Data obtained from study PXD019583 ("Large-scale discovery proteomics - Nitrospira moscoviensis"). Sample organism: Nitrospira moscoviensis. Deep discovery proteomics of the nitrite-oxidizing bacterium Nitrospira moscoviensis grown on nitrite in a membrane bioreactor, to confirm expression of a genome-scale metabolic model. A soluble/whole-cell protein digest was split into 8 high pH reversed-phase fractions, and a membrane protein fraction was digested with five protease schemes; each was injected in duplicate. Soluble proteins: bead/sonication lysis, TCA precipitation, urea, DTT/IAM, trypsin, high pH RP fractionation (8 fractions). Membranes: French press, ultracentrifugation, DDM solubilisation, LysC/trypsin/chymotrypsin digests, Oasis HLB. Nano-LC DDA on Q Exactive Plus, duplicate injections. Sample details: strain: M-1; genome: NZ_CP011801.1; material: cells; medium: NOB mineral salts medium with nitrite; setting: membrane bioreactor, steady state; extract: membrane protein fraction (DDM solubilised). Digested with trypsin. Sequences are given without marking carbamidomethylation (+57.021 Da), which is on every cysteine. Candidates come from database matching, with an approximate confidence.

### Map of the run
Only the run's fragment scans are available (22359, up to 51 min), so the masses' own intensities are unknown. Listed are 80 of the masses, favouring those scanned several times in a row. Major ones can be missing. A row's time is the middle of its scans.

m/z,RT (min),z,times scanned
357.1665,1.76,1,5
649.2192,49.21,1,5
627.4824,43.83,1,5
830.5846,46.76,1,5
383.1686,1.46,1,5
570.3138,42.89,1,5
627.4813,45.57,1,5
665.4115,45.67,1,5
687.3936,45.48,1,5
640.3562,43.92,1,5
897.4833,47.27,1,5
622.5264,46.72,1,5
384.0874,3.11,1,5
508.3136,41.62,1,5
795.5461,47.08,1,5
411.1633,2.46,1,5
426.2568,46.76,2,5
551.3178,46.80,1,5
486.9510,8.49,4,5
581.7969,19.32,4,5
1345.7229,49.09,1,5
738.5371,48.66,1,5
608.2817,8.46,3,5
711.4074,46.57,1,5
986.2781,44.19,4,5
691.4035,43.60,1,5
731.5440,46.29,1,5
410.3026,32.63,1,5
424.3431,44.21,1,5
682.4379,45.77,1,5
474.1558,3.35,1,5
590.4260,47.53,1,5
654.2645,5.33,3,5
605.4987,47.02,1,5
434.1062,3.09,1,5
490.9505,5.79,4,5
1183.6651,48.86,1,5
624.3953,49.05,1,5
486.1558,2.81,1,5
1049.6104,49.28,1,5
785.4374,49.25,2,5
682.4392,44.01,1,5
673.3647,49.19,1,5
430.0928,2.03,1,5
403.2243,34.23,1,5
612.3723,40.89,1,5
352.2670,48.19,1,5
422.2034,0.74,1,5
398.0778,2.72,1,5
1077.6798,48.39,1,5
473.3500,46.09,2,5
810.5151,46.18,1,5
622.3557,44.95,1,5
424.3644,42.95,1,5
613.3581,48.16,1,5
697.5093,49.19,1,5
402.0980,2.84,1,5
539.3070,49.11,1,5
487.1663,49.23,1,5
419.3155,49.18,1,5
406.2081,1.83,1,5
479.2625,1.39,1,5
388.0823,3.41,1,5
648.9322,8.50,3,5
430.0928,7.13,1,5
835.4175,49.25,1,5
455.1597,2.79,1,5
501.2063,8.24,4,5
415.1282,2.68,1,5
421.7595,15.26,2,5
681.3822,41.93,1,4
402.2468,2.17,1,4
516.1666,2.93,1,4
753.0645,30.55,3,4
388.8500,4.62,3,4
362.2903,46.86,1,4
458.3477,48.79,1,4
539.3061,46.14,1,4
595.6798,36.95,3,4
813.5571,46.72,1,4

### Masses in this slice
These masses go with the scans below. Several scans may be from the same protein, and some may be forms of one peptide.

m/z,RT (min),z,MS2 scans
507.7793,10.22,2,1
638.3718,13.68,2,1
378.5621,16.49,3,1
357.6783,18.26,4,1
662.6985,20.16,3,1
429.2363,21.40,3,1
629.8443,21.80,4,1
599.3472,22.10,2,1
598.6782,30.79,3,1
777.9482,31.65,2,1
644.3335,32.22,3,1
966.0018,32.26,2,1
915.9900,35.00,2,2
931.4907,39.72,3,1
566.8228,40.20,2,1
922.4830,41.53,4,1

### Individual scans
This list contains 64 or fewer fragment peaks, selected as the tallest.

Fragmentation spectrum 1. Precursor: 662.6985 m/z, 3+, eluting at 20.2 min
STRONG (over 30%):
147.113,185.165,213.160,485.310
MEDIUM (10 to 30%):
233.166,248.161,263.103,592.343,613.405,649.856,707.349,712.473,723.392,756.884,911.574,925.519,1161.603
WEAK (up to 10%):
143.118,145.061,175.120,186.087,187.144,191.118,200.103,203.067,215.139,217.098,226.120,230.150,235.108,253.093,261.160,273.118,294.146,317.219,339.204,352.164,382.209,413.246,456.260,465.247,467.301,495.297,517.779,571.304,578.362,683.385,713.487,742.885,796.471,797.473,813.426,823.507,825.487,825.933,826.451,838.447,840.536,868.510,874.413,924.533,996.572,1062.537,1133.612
Ion assignments:
y1+ 147.113
y2+ 248.161
y7+ 825.487
y7++ 413.246
b8+ 838.447
b10+ 1062.537
b11+ 1161.603
b13++ 707.349
b14++ 756.884
b15++ 813.426
y2-H2O+ 230.150
b3-H2O+ 294.146
a11+ 1133.612
VHD internal 352.164
HDVI internal 465.247
What it could be: {"[-17.0265]-QTVAGLRESHVHDVIITK": "fairly confident, 90%"}
Likely co-fragmented peptide: GDGPAGAILNPSPR [z=2] - y1+ 175.120, y4+ 456.260, y6+ 683.385, y7+ 796.471, y9+ 924.533

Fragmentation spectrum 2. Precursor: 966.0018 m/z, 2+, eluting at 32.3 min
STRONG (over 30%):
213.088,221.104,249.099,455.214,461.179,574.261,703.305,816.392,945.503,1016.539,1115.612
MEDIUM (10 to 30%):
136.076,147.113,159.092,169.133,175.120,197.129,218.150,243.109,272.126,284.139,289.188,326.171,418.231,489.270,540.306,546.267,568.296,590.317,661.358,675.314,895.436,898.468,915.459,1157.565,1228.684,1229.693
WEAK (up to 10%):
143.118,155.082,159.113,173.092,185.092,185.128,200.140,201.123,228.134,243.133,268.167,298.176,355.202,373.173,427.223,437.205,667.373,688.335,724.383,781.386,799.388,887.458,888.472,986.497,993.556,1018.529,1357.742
Ion assignments:
y1+ 147.113
y2+ 218.150
y3+ 289.188
y4+ 418.231
y5+ 489.270
y6+ 590.317
y7+ 661.358
y10+ 945.503
y11+ 1016.539
y12+ 1115.612
y13+ 1228.684
y14+ 1357.742
b2+ 249.099
b4+ 461.179
b5+ 574.261
b6+ 703.305
b7+ 816.392
b8+ 915.459
b9+ 986.497
b11+ 1157.565
y2-H2O+ 200.140
y2-NH3+ 201.123
a2+ 221.104
a5+ 546.267
a6+ 675.314
AT-H2O internal 155.082
AT internal 173.092
PD-CO internal 185.092
IA internal 185.128
PD internal 213.088
NI internal 228.134
AGN internal 243.109
LE internal 243.133
AEA internal 272.126
PDL internal 326.171
ATAE internal 373.173
PDLE internal 455.214
PDLEL internal 568.296
y13+ isotope 1229.693
What it could be: {"[-17.0265]-QHPDLELVAGNIATAEAAK": "confident, 99%"}

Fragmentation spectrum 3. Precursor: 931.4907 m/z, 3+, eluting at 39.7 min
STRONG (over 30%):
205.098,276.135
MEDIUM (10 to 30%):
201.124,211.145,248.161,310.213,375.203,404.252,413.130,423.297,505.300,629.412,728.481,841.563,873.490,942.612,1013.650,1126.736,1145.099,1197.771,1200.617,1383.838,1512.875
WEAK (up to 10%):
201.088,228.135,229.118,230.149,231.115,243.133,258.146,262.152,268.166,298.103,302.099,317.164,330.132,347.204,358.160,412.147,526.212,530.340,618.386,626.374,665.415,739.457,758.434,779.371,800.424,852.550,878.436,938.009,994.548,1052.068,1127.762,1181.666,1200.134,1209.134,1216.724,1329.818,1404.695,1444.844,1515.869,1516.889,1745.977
Ion assignments:
y2+ 248.161
y4+ 404.252
y5+ 505.300
y6+ 618.386
y11+ 1216.724
y12+ 1329.818
y12++ 665.415
y13+ 1444.844
y14+ 1515.869
y14++ 758.434
y16+ 1745.977
y16++ 873.490
y17++ 938.009
y18++ 994.548
y19++ 1052.068
y21++ 1145.099
y22++ 1209.134
b2+ 205.098
b3+ 276.135
b4+ 375.203
y2-H2O+ 230.149
y22-H2O++ 1200.134
y22-NH3++ 1200.617
EA internal 201.088
VT internal 201.124
VQ internal 228.135
DL internal 229.118
LE internal 243.133
TGV internal 258.146
GED internal 302.099
EDL internal 358.160
What it could be: {"GFAVQGEDLETEADLTLREVLTGVTK isolated at M+1": "confident, 99%"}

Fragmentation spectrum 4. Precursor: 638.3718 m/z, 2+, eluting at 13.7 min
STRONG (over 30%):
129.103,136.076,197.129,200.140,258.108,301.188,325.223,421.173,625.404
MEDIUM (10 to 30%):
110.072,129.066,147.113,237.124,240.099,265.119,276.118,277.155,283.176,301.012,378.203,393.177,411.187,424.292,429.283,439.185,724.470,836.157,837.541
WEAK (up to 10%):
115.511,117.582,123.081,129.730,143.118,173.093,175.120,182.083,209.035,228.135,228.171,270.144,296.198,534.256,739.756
Ion assignments:
y1+ 147.113
y3+ 301.188
y4+ 429.283
y6+ 625.404
y7+ 724.470
b3+ 276.118
b4+ 439.185
y1-H2O+ 129.103
y3-H2O+ 283.176
b3-H2O+ 258.108
b4-H2O+ 421.173
b5-H2O+ 534.256
a4+ 411.187
VP internal 197.129
VK internal 228.171
TY-CO internal 237.124
TY internal 265.119
YI internal 277.155
VPV internal 296.198
PVK internal 325.223
TYI internal 378.203
VPVK internal 424.292
imm Y 136.076
What it could be: {"SSTYIVPVKPGK": "confident, 99%"}

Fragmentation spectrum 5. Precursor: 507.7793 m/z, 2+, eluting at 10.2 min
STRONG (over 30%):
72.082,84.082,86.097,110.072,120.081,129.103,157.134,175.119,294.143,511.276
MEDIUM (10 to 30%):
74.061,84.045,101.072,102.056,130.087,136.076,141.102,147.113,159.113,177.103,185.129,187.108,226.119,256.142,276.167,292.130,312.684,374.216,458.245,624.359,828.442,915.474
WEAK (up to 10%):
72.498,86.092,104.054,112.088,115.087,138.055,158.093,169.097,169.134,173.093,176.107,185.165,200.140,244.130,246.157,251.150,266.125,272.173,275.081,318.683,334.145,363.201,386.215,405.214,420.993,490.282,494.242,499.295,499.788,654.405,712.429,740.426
Ion assignments:
y1+ 175.119
y2+ 246.157
y3+ 374.216
y4+ 511.276
y4++ 256.142
y5+ 624.359
y5++ 312.684
y6++ 386.215
y7+ 828.442
y8++ 458.245
b2+ 187.108
b3+ 244.130
y1-NH3+ 158.093
b2-H2O+ 169.097
b3-H2O+ 226.119
a2+ 159.113
LH internal 251.150
HQ internal 266.125
SGF internal 292.130
SGFL internal 405.214
imm V 72.082
imm Q-NH3 84.045
imm L/I 86.097
imm Q 101.072
imm H 110.072
imm R-NH3 112.088
imm F 120.081
What it could be: {"VSGFLHQAR": "confident, 99%"}

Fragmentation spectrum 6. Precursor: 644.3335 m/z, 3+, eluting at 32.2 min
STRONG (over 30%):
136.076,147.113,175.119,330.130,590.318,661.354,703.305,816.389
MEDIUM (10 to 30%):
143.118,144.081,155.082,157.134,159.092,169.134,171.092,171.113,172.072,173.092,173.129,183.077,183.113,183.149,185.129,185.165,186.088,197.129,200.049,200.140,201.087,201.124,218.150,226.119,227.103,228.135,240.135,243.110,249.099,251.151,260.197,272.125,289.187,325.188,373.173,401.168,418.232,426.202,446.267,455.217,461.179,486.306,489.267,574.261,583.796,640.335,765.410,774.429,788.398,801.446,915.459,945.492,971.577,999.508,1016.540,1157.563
The same neutral mass as scan 2, in a different charge state and at about the same time. Shared peaks include scan 2's y1+, y2+, y3+, y4+, y5+, y6+, y7+ and y11+.
Ion assignments:
y1+ 147.113
y2+ 218.150
y3+ 289.187
y4+ 418.232
y5+ 489.267
y6+ 590.318
y7+ 661.354
y8+ 774.429
y11+ 1016.540
b2+ 249.099
b4+ 461.179
b5+ 574.261
b6+ 703.305
b7+ 816.389
b8+ 915.459
b11+ 1157.563
y2-H2O+ 200.140
y2-NH3+ 201.124
y11-NH3+ 999.508
a7+ 788.398
VA-CO internal 143.118
AT-H2O internal 155.082
IA-CO internal 157.134
VA internal 171.113
GN internal 172.072
AT internal 173.092
AE-H2O internal 183.077
IA internal 185.129
AE internal 201.087
NI internal 228.135
AGN internal 243.110
AEA internal 272.125
ATAE internal 373.173
PDLE internal 455.217
What it could be: {"[-17.0265]-QHPDLELVAGNIATAEAAK": "confident, 99%"}

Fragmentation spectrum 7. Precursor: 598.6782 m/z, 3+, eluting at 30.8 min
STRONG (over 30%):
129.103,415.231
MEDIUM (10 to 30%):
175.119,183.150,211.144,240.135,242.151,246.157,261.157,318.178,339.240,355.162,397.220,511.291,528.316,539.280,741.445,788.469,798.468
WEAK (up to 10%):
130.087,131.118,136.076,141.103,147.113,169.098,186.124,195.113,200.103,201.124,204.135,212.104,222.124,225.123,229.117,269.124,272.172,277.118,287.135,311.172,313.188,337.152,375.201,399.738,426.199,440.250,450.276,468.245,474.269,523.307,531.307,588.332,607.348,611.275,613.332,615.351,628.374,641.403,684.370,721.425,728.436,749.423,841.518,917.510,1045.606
Ion assignments:
y1+ 147.113
y2+ 204.135
y3+ 261.157
y4+ 318.178
y5+ 415.231
y6+ 528.316
y7+ 641.403
y8+ 788.469
y9+ 917.510
y10+ 1045.606
y10++ 523.307
y12++ 628.374
b2+ 240.135
b3+ 355.162
b4+ 468.245
b5+ 539.280
b7+ 749.423
y1-H2O+ 129.103
y1-NH3+ 130.087
y2-H2O+ 186.124
y6-NH3+ 511.291
b2-H2O+ 222.124
b3-H2O+ 337.152
a4+ 440.250
a7+ 721.425
AP-CO internal 141.103
AP internal 169.098
PL-CO internal 183.150
DL-CO internal 201.124
PL internal 211.144
PGG internal 212.104
DL internal 229.117
PGGG internal 269.124
EF internal 277.118
PLK internal 339.240
PLKEF internal 615.351
PLKEFI internal 728.436
What it could be: {"[-17.0265]-QKDLAPLKEFILPGGGK": "confident, 99%"}

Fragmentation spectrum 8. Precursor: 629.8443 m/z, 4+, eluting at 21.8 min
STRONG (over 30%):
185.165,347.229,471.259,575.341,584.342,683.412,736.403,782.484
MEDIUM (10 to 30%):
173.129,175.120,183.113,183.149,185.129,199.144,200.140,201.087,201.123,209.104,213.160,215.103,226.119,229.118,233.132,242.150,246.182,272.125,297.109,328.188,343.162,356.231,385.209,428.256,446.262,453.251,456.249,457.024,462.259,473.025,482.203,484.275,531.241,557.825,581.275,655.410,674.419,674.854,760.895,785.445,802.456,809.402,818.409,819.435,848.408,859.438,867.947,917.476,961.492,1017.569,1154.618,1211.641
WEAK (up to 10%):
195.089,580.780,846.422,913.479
Ion assignments:
y2+ 246.182
y3+ 347.229
y4+ 462.259
y5+ 575.341
y6+ 674.419
y9+ 1017.569
y10+ 1154.618
y11+ 1211.641
y12++ 674.854
y14++ 760.895
y15++ 818.409
y16++ 867.947
y17++ 917.476
b2+ 200.140
b4+ 356.231
b5+ 471.259
b6+ 584.342
b7+ 683.412
b8+ 782.484
y7-NH3+ 785.445
y15-H2O++ 809.402
y16-NH3++ 859.438
b2-NH3+ 183.113
b5-H2O+ 453.251
TV-CO internal 173.129
LV-CO internal 185.165
HG internal 195.089
VV internal 199.144
TV internal 201.123
AH internal 209.104
LV internal 213.160
VD internal 215.103
DL internal 229.118
GVD internal 272.125
VDL internal 328.188
AGVD internal 343.162
GVDL internal 385.209
QVLD internal 456.249
What it could be: {"KAGVDLVVVDTAHGHSQQVLDTVK": "confident, 99%"}

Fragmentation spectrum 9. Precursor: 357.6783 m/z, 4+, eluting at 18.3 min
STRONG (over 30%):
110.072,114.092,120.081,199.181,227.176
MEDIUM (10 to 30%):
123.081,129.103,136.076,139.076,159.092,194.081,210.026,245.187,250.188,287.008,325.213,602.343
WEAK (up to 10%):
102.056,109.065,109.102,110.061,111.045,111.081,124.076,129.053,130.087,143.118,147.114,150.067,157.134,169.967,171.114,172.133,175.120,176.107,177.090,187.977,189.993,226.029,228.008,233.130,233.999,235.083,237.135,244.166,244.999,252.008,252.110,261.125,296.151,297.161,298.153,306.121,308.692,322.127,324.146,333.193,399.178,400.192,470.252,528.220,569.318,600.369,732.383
Ion assignments:
y1+ 147.114
y2+ 333.193
y3+ 470.252
y4+ 569.318
y5+ 732.383
y1-H2O+ 129.103
y1-NH3+ 130.087
b3-NH3+ 306.121
NHF internal 399.178
NHFE internal 528.220
imm E 102.056
imm H 110.072
imm F 120.081
imm Y 136.076
imm W 159.092
What it could be: {"ANHFEPYVHWK": "confident, 99%"}

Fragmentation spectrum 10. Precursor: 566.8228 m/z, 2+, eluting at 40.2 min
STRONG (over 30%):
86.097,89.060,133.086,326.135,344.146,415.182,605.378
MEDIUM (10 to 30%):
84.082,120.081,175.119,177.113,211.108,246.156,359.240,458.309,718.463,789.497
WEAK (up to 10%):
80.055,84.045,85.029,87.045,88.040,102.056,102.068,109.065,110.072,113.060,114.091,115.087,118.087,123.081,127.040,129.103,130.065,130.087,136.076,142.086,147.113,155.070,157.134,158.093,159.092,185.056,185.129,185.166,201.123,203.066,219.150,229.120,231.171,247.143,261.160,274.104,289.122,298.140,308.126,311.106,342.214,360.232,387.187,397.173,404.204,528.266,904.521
Ion assignments:
y1+ 175.119
y2+ 246.156
y3+ 359.240
y4+ 458.309
y5+ 605.378
y6+ 718.463
y7+ 789.497
y8+ 904.521
b1+ 142.086
b2+ 229.120
b3+ 344.146
b4+ 415.182
b5+ 528.266
y1-NH3+ 158.093
y3-NH3+ 342.214
b2-H2O+ 211.108
b3-H2O+ 326.135
b4-H2O+ 397.173
a1+ 114.091
a2+ 201.123
a4+ 387.187
AL-CO internal 157.134
SD-H2O internal 185.056
AL internal 185.129
SD internal 203.066
FV-CO internal 219.150
FV internal 247.143
LF internal 261.160
SDA internal 274.104
LFV internal 360.232
imm L/I 86.097
imm D 88.040
imm F 120.081
What it could be: {"[+27.9949]-LSDALFVLAR": "fairly confident, 90%"}

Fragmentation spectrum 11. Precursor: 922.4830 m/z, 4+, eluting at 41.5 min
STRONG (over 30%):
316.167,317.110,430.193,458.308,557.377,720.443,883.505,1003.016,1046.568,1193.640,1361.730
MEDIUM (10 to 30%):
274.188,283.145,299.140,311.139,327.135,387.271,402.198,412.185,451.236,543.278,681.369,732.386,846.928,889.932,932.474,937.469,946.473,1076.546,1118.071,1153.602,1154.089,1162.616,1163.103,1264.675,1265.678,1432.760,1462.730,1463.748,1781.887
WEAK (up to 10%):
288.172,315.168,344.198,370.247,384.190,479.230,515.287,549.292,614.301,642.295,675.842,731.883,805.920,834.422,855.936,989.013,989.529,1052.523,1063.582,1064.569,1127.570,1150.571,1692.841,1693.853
Ion assignments:
y2+ 274.188
y3+ 387.271
y4+ 458.308
y5+ 557.377
y6+ 720.443
y7+ 883.505
y8+ 1046.568
y9+ 1193.640
y10+ 1264.675
y11+ 1361.730
y11++ 681.369
y12+ 1432.760
b4+ 317.110
b5+ 430.193
b6+ 543.278
b18++ 889.932
b19++ 946.473
b20++ 1003.016
b21++ 1076.546
y3-NH3+ 370.247
b5-H2O+ 412.185
b19-H2O++ 937.469
b22-H2O++ 1118.071
b23-NH3++ 1154.089
a5+ 402.198
a6+ 515.287
FY-CO internal 283.145
YY-CO internal 299.140
FY internal 311.139
SGGI internal 315.168
PAF internal 316.167
YY internal 327.135
PAFY internal 479.230
PAFYY internal 642.295
y10+ isotope 1265.678
What it could be: {"DSGGILPGHGGMLDRLDSLLFTAPAFYYYVALVR isolated at M+2": "confident, 99%"}

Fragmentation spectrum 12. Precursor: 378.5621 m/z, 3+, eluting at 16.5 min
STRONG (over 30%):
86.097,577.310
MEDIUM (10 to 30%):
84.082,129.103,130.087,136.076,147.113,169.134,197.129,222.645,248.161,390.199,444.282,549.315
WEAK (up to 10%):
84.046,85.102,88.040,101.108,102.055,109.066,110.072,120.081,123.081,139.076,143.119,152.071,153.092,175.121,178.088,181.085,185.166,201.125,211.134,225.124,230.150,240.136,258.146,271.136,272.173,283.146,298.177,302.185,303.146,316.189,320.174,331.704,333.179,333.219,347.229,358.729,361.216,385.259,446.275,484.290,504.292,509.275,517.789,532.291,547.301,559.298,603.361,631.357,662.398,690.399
Ion assignments:
y1+ 147.113
y2+ 248.161
y3+ 347.229
y4+ 444.282
y4++ 222.645
y8+++ 272.173
b2+ 320.174
b5+ 577.310
b6+ 690.399
y1-H2O+ 129.103
y1-NH3+ 130.087
y2-H2O+ 230.150
b2-NH3+ 303.146
b5-H2O+ 559.298
a5+ 549.315
a6+ 662.398
PV-CO internal 169.134
PV internal 197.129
IS internal 201.125
ISG-H2O internal 240.136
ISG internal 258.146
PVT internal 298.177
imm K-NH3 84.082
imm L/I 86.097
imm K 101.108
imm Y 136.076
What it could be: {"YRISGIPVTK": "confident, 99%"}
Likely co-fragmented peptide: VLRDFIGGEK [z=3] - y3+ 333.179, y4+ 390.199, b4+ 484.290, b5+ 631.357

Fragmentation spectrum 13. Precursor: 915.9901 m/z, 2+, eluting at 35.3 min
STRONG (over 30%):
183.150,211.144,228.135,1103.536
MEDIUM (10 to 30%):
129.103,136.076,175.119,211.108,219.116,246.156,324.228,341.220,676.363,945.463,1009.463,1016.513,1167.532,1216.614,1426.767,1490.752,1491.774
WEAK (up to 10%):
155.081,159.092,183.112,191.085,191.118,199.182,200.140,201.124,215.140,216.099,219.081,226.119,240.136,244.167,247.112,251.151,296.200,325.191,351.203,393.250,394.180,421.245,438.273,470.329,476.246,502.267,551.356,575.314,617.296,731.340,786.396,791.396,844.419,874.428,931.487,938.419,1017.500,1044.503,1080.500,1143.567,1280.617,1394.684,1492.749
Ion assignments:
y1+ 175.119
y2+ 246.156
y4+ 476.246
y5+ 575.314
y6+ 676.363
y7+ 791.396
y8+ 938.419
y9+ 1009.463
y10+ 1080.500
y11+ 1167.532
y12+ 1280.617
y14+ 1490.752
b2+ 228.135
b3+ 341.220
b4+ 438.273
b5+ 551.356
y8-CH4SO+ 874.428
y9-CH4SO+ 945.463
y11-CH4SO+ 1103.536
y12-CH4SO+ 1216.614
b2-NH3+ 211.108
b4-NH3+ 421.245
a2+ 200.140
IPL internal 324.228
What it could be: {"INIPLISAAM[+15.9949]DTVTEAR": "confident, 99%"}

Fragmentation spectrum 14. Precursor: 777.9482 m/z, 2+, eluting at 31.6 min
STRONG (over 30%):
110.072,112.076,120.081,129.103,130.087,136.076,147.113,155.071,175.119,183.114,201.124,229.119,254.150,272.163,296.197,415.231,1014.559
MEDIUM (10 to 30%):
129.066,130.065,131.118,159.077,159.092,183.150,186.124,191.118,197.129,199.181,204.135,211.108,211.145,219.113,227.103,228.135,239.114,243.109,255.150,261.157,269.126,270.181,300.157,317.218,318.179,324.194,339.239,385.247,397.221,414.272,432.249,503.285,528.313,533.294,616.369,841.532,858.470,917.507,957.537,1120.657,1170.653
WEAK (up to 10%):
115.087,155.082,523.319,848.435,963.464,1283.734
Compared with scan 7, the neutral mass is about 239.13 Da lighter. The peaks in common include that scan's y1+, y2+, y3+, y4+, y5+, y6+ and y9+. Moved by the same mass: that scan's b4+ to 229.119 (b2+ here), b5+ to 300.157 (b3+ here).
Ion assignments:
y1+ 147.113
y2+ 204.135
y3+ 261.157
y4+ 318.179
y5+ 415.231
y6+ 528.313
y9+ 917.507
b2+ 229.119
b3+ 300.157
y1-H2O+ 129.103
y1-NH3+ 130.087
y2-H2O+ 186.124
b2-H2O+ 211.108
a2+ 201.124
a3+ 272.163
PGGG internal 269.126
PLK internal 339.239
EFIL internal 503.285
imm F 120.081
What it could be: {"DLAPLKEFILPGGGK": "confident, 99%"}

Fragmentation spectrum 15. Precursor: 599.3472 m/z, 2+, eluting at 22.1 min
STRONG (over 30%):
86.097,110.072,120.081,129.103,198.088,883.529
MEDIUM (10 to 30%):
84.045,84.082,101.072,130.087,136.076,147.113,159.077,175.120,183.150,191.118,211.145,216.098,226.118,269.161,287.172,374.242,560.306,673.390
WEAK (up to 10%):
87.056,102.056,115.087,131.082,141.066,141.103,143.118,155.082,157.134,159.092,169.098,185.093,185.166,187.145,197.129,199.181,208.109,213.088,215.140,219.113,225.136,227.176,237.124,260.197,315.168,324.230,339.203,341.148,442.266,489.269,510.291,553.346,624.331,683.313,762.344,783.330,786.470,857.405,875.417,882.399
Ion assignments:
y1+ 147.113
y2+ 260.197
y4+ 374.242
y5+ 489.269
y6+ 560.306
y7+ 673.390
y8+ 786.470
y9+ 883.529
y9++ 442.266
b2+ 159.077
b3+ 216.098
b4+ 315.168
y1-H2O+ 129.103
y1-NH3+ 130.087
b2-H2O+ 141.066
b3-H2O+ 198.088
a2+ 131.082
a4+ 287.172
PII internal 324.230
PIIAD internal 510.291
imm K-NH3 84.082
imm L/I 86.097
What it could be: {"GTGVPIIADGGIK": "confident, 99%"}

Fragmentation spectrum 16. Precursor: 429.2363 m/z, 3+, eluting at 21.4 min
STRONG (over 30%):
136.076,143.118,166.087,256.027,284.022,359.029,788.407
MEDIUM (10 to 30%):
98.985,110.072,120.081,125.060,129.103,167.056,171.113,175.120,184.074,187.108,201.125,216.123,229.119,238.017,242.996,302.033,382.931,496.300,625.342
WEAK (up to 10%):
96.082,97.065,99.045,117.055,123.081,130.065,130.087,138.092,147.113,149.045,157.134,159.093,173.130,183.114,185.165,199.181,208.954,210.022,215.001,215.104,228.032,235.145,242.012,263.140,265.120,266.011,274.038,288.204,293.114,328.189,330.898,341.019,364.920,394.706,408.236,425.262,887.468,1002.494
Ion assignments:
y1+ 175.120
y2+ 288.204
y3+ 425.262
y4+ 496.300
y5+ 625.342
y6+ 788.407
y6++ 394.706
y7+ 887.468
y8+ 1002.494
b2+ 171.113
y3-NH3+ 408.236
a2+ 143.118
VLD internal 328.189
imm H 110.072
imm Y 136.076
What it could be: {"AVLDVYEAHIR": "confident, 99%"}

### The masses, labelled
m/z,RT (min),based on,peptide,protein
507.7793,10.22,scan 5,VSGFLHQAR,yvqK
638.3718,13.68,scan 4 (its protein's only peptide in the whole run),SSTYIVPVKPGK,Uncharacterized protein (A0A0K2GCW2) (rests on one peptide)
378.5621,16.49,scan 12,YRISGIPVTK,guaB
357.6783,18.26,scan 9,ANHFEPYVHWK,SGNH hydrolase-type esterase domain-containing protein (A0A0K2G773)
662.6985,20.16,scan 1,[-17.0265]-QTVAGLRESHVHDVIITK,guaB
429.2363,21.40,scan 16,AVLDVYEAHIR,SGNH hydrolase-type esterase domain-containing protein (A0A0K2G773)
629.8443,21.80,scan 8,KAGVDLVVVDTAHGHSQQVLDTVK,guaB
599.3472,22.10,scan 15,GTGVPIIADGGIK,guaB
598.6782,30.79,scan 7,[-17.0265]-QKDLAPLKEFILPGGGK,yvqK
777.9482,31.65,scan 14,DLAPLKEFILPGGGK,yvqK
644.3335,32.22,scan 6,[-17.0265]-QHPDLELVAGNIATAEAAK,guaB
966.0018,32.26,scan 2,[-17.0265]-QHPDLELVAGNIATAEAAK,guaB
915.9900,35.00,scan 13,INIPLISAAM[+15.9949]DTVTEAR,guaB
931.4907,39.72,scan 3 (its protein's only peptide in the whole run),GFAVQGEDLETEADLTLREVLTGVTK isolated at M+1,dnaJ (rests on one peptide)
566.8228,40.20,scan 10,[+27.9949]-LSDALFVLAR,yvqK
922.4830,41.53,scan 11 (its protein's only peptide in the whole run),DSGGILPGHGGMLDRLDSLLFTAPAFYYYVALVR isolated at M+2,cdsA (rests on one peptide)

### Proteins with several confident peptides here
- Scans 1, 2, 6, 8, 12, 13 and 15: 6 peptides of Inosine-5'-monophosphate dehydrogenase (guaB, A0A0K2G9X3). These scans cover residues 41-57, 117-126, 238-261, 266-284, 329-341 and 461-478 of its 488 residues.
- Scans 5, 7, 10 and 14: 4 peptides of Corrinoid adenosyltransferase (yvqK, A0A0K2GBC6). These scans cover residues 112-137 and 167-176 of its 198 residues.
- Scans 9 and 16: 2 peptides of SGNH hydrolase-type esterase domain-containing protein (NITMOv2_0347, A0A0K2G773). These scans cover residues 79-89 and 266-276 of its 397 residues.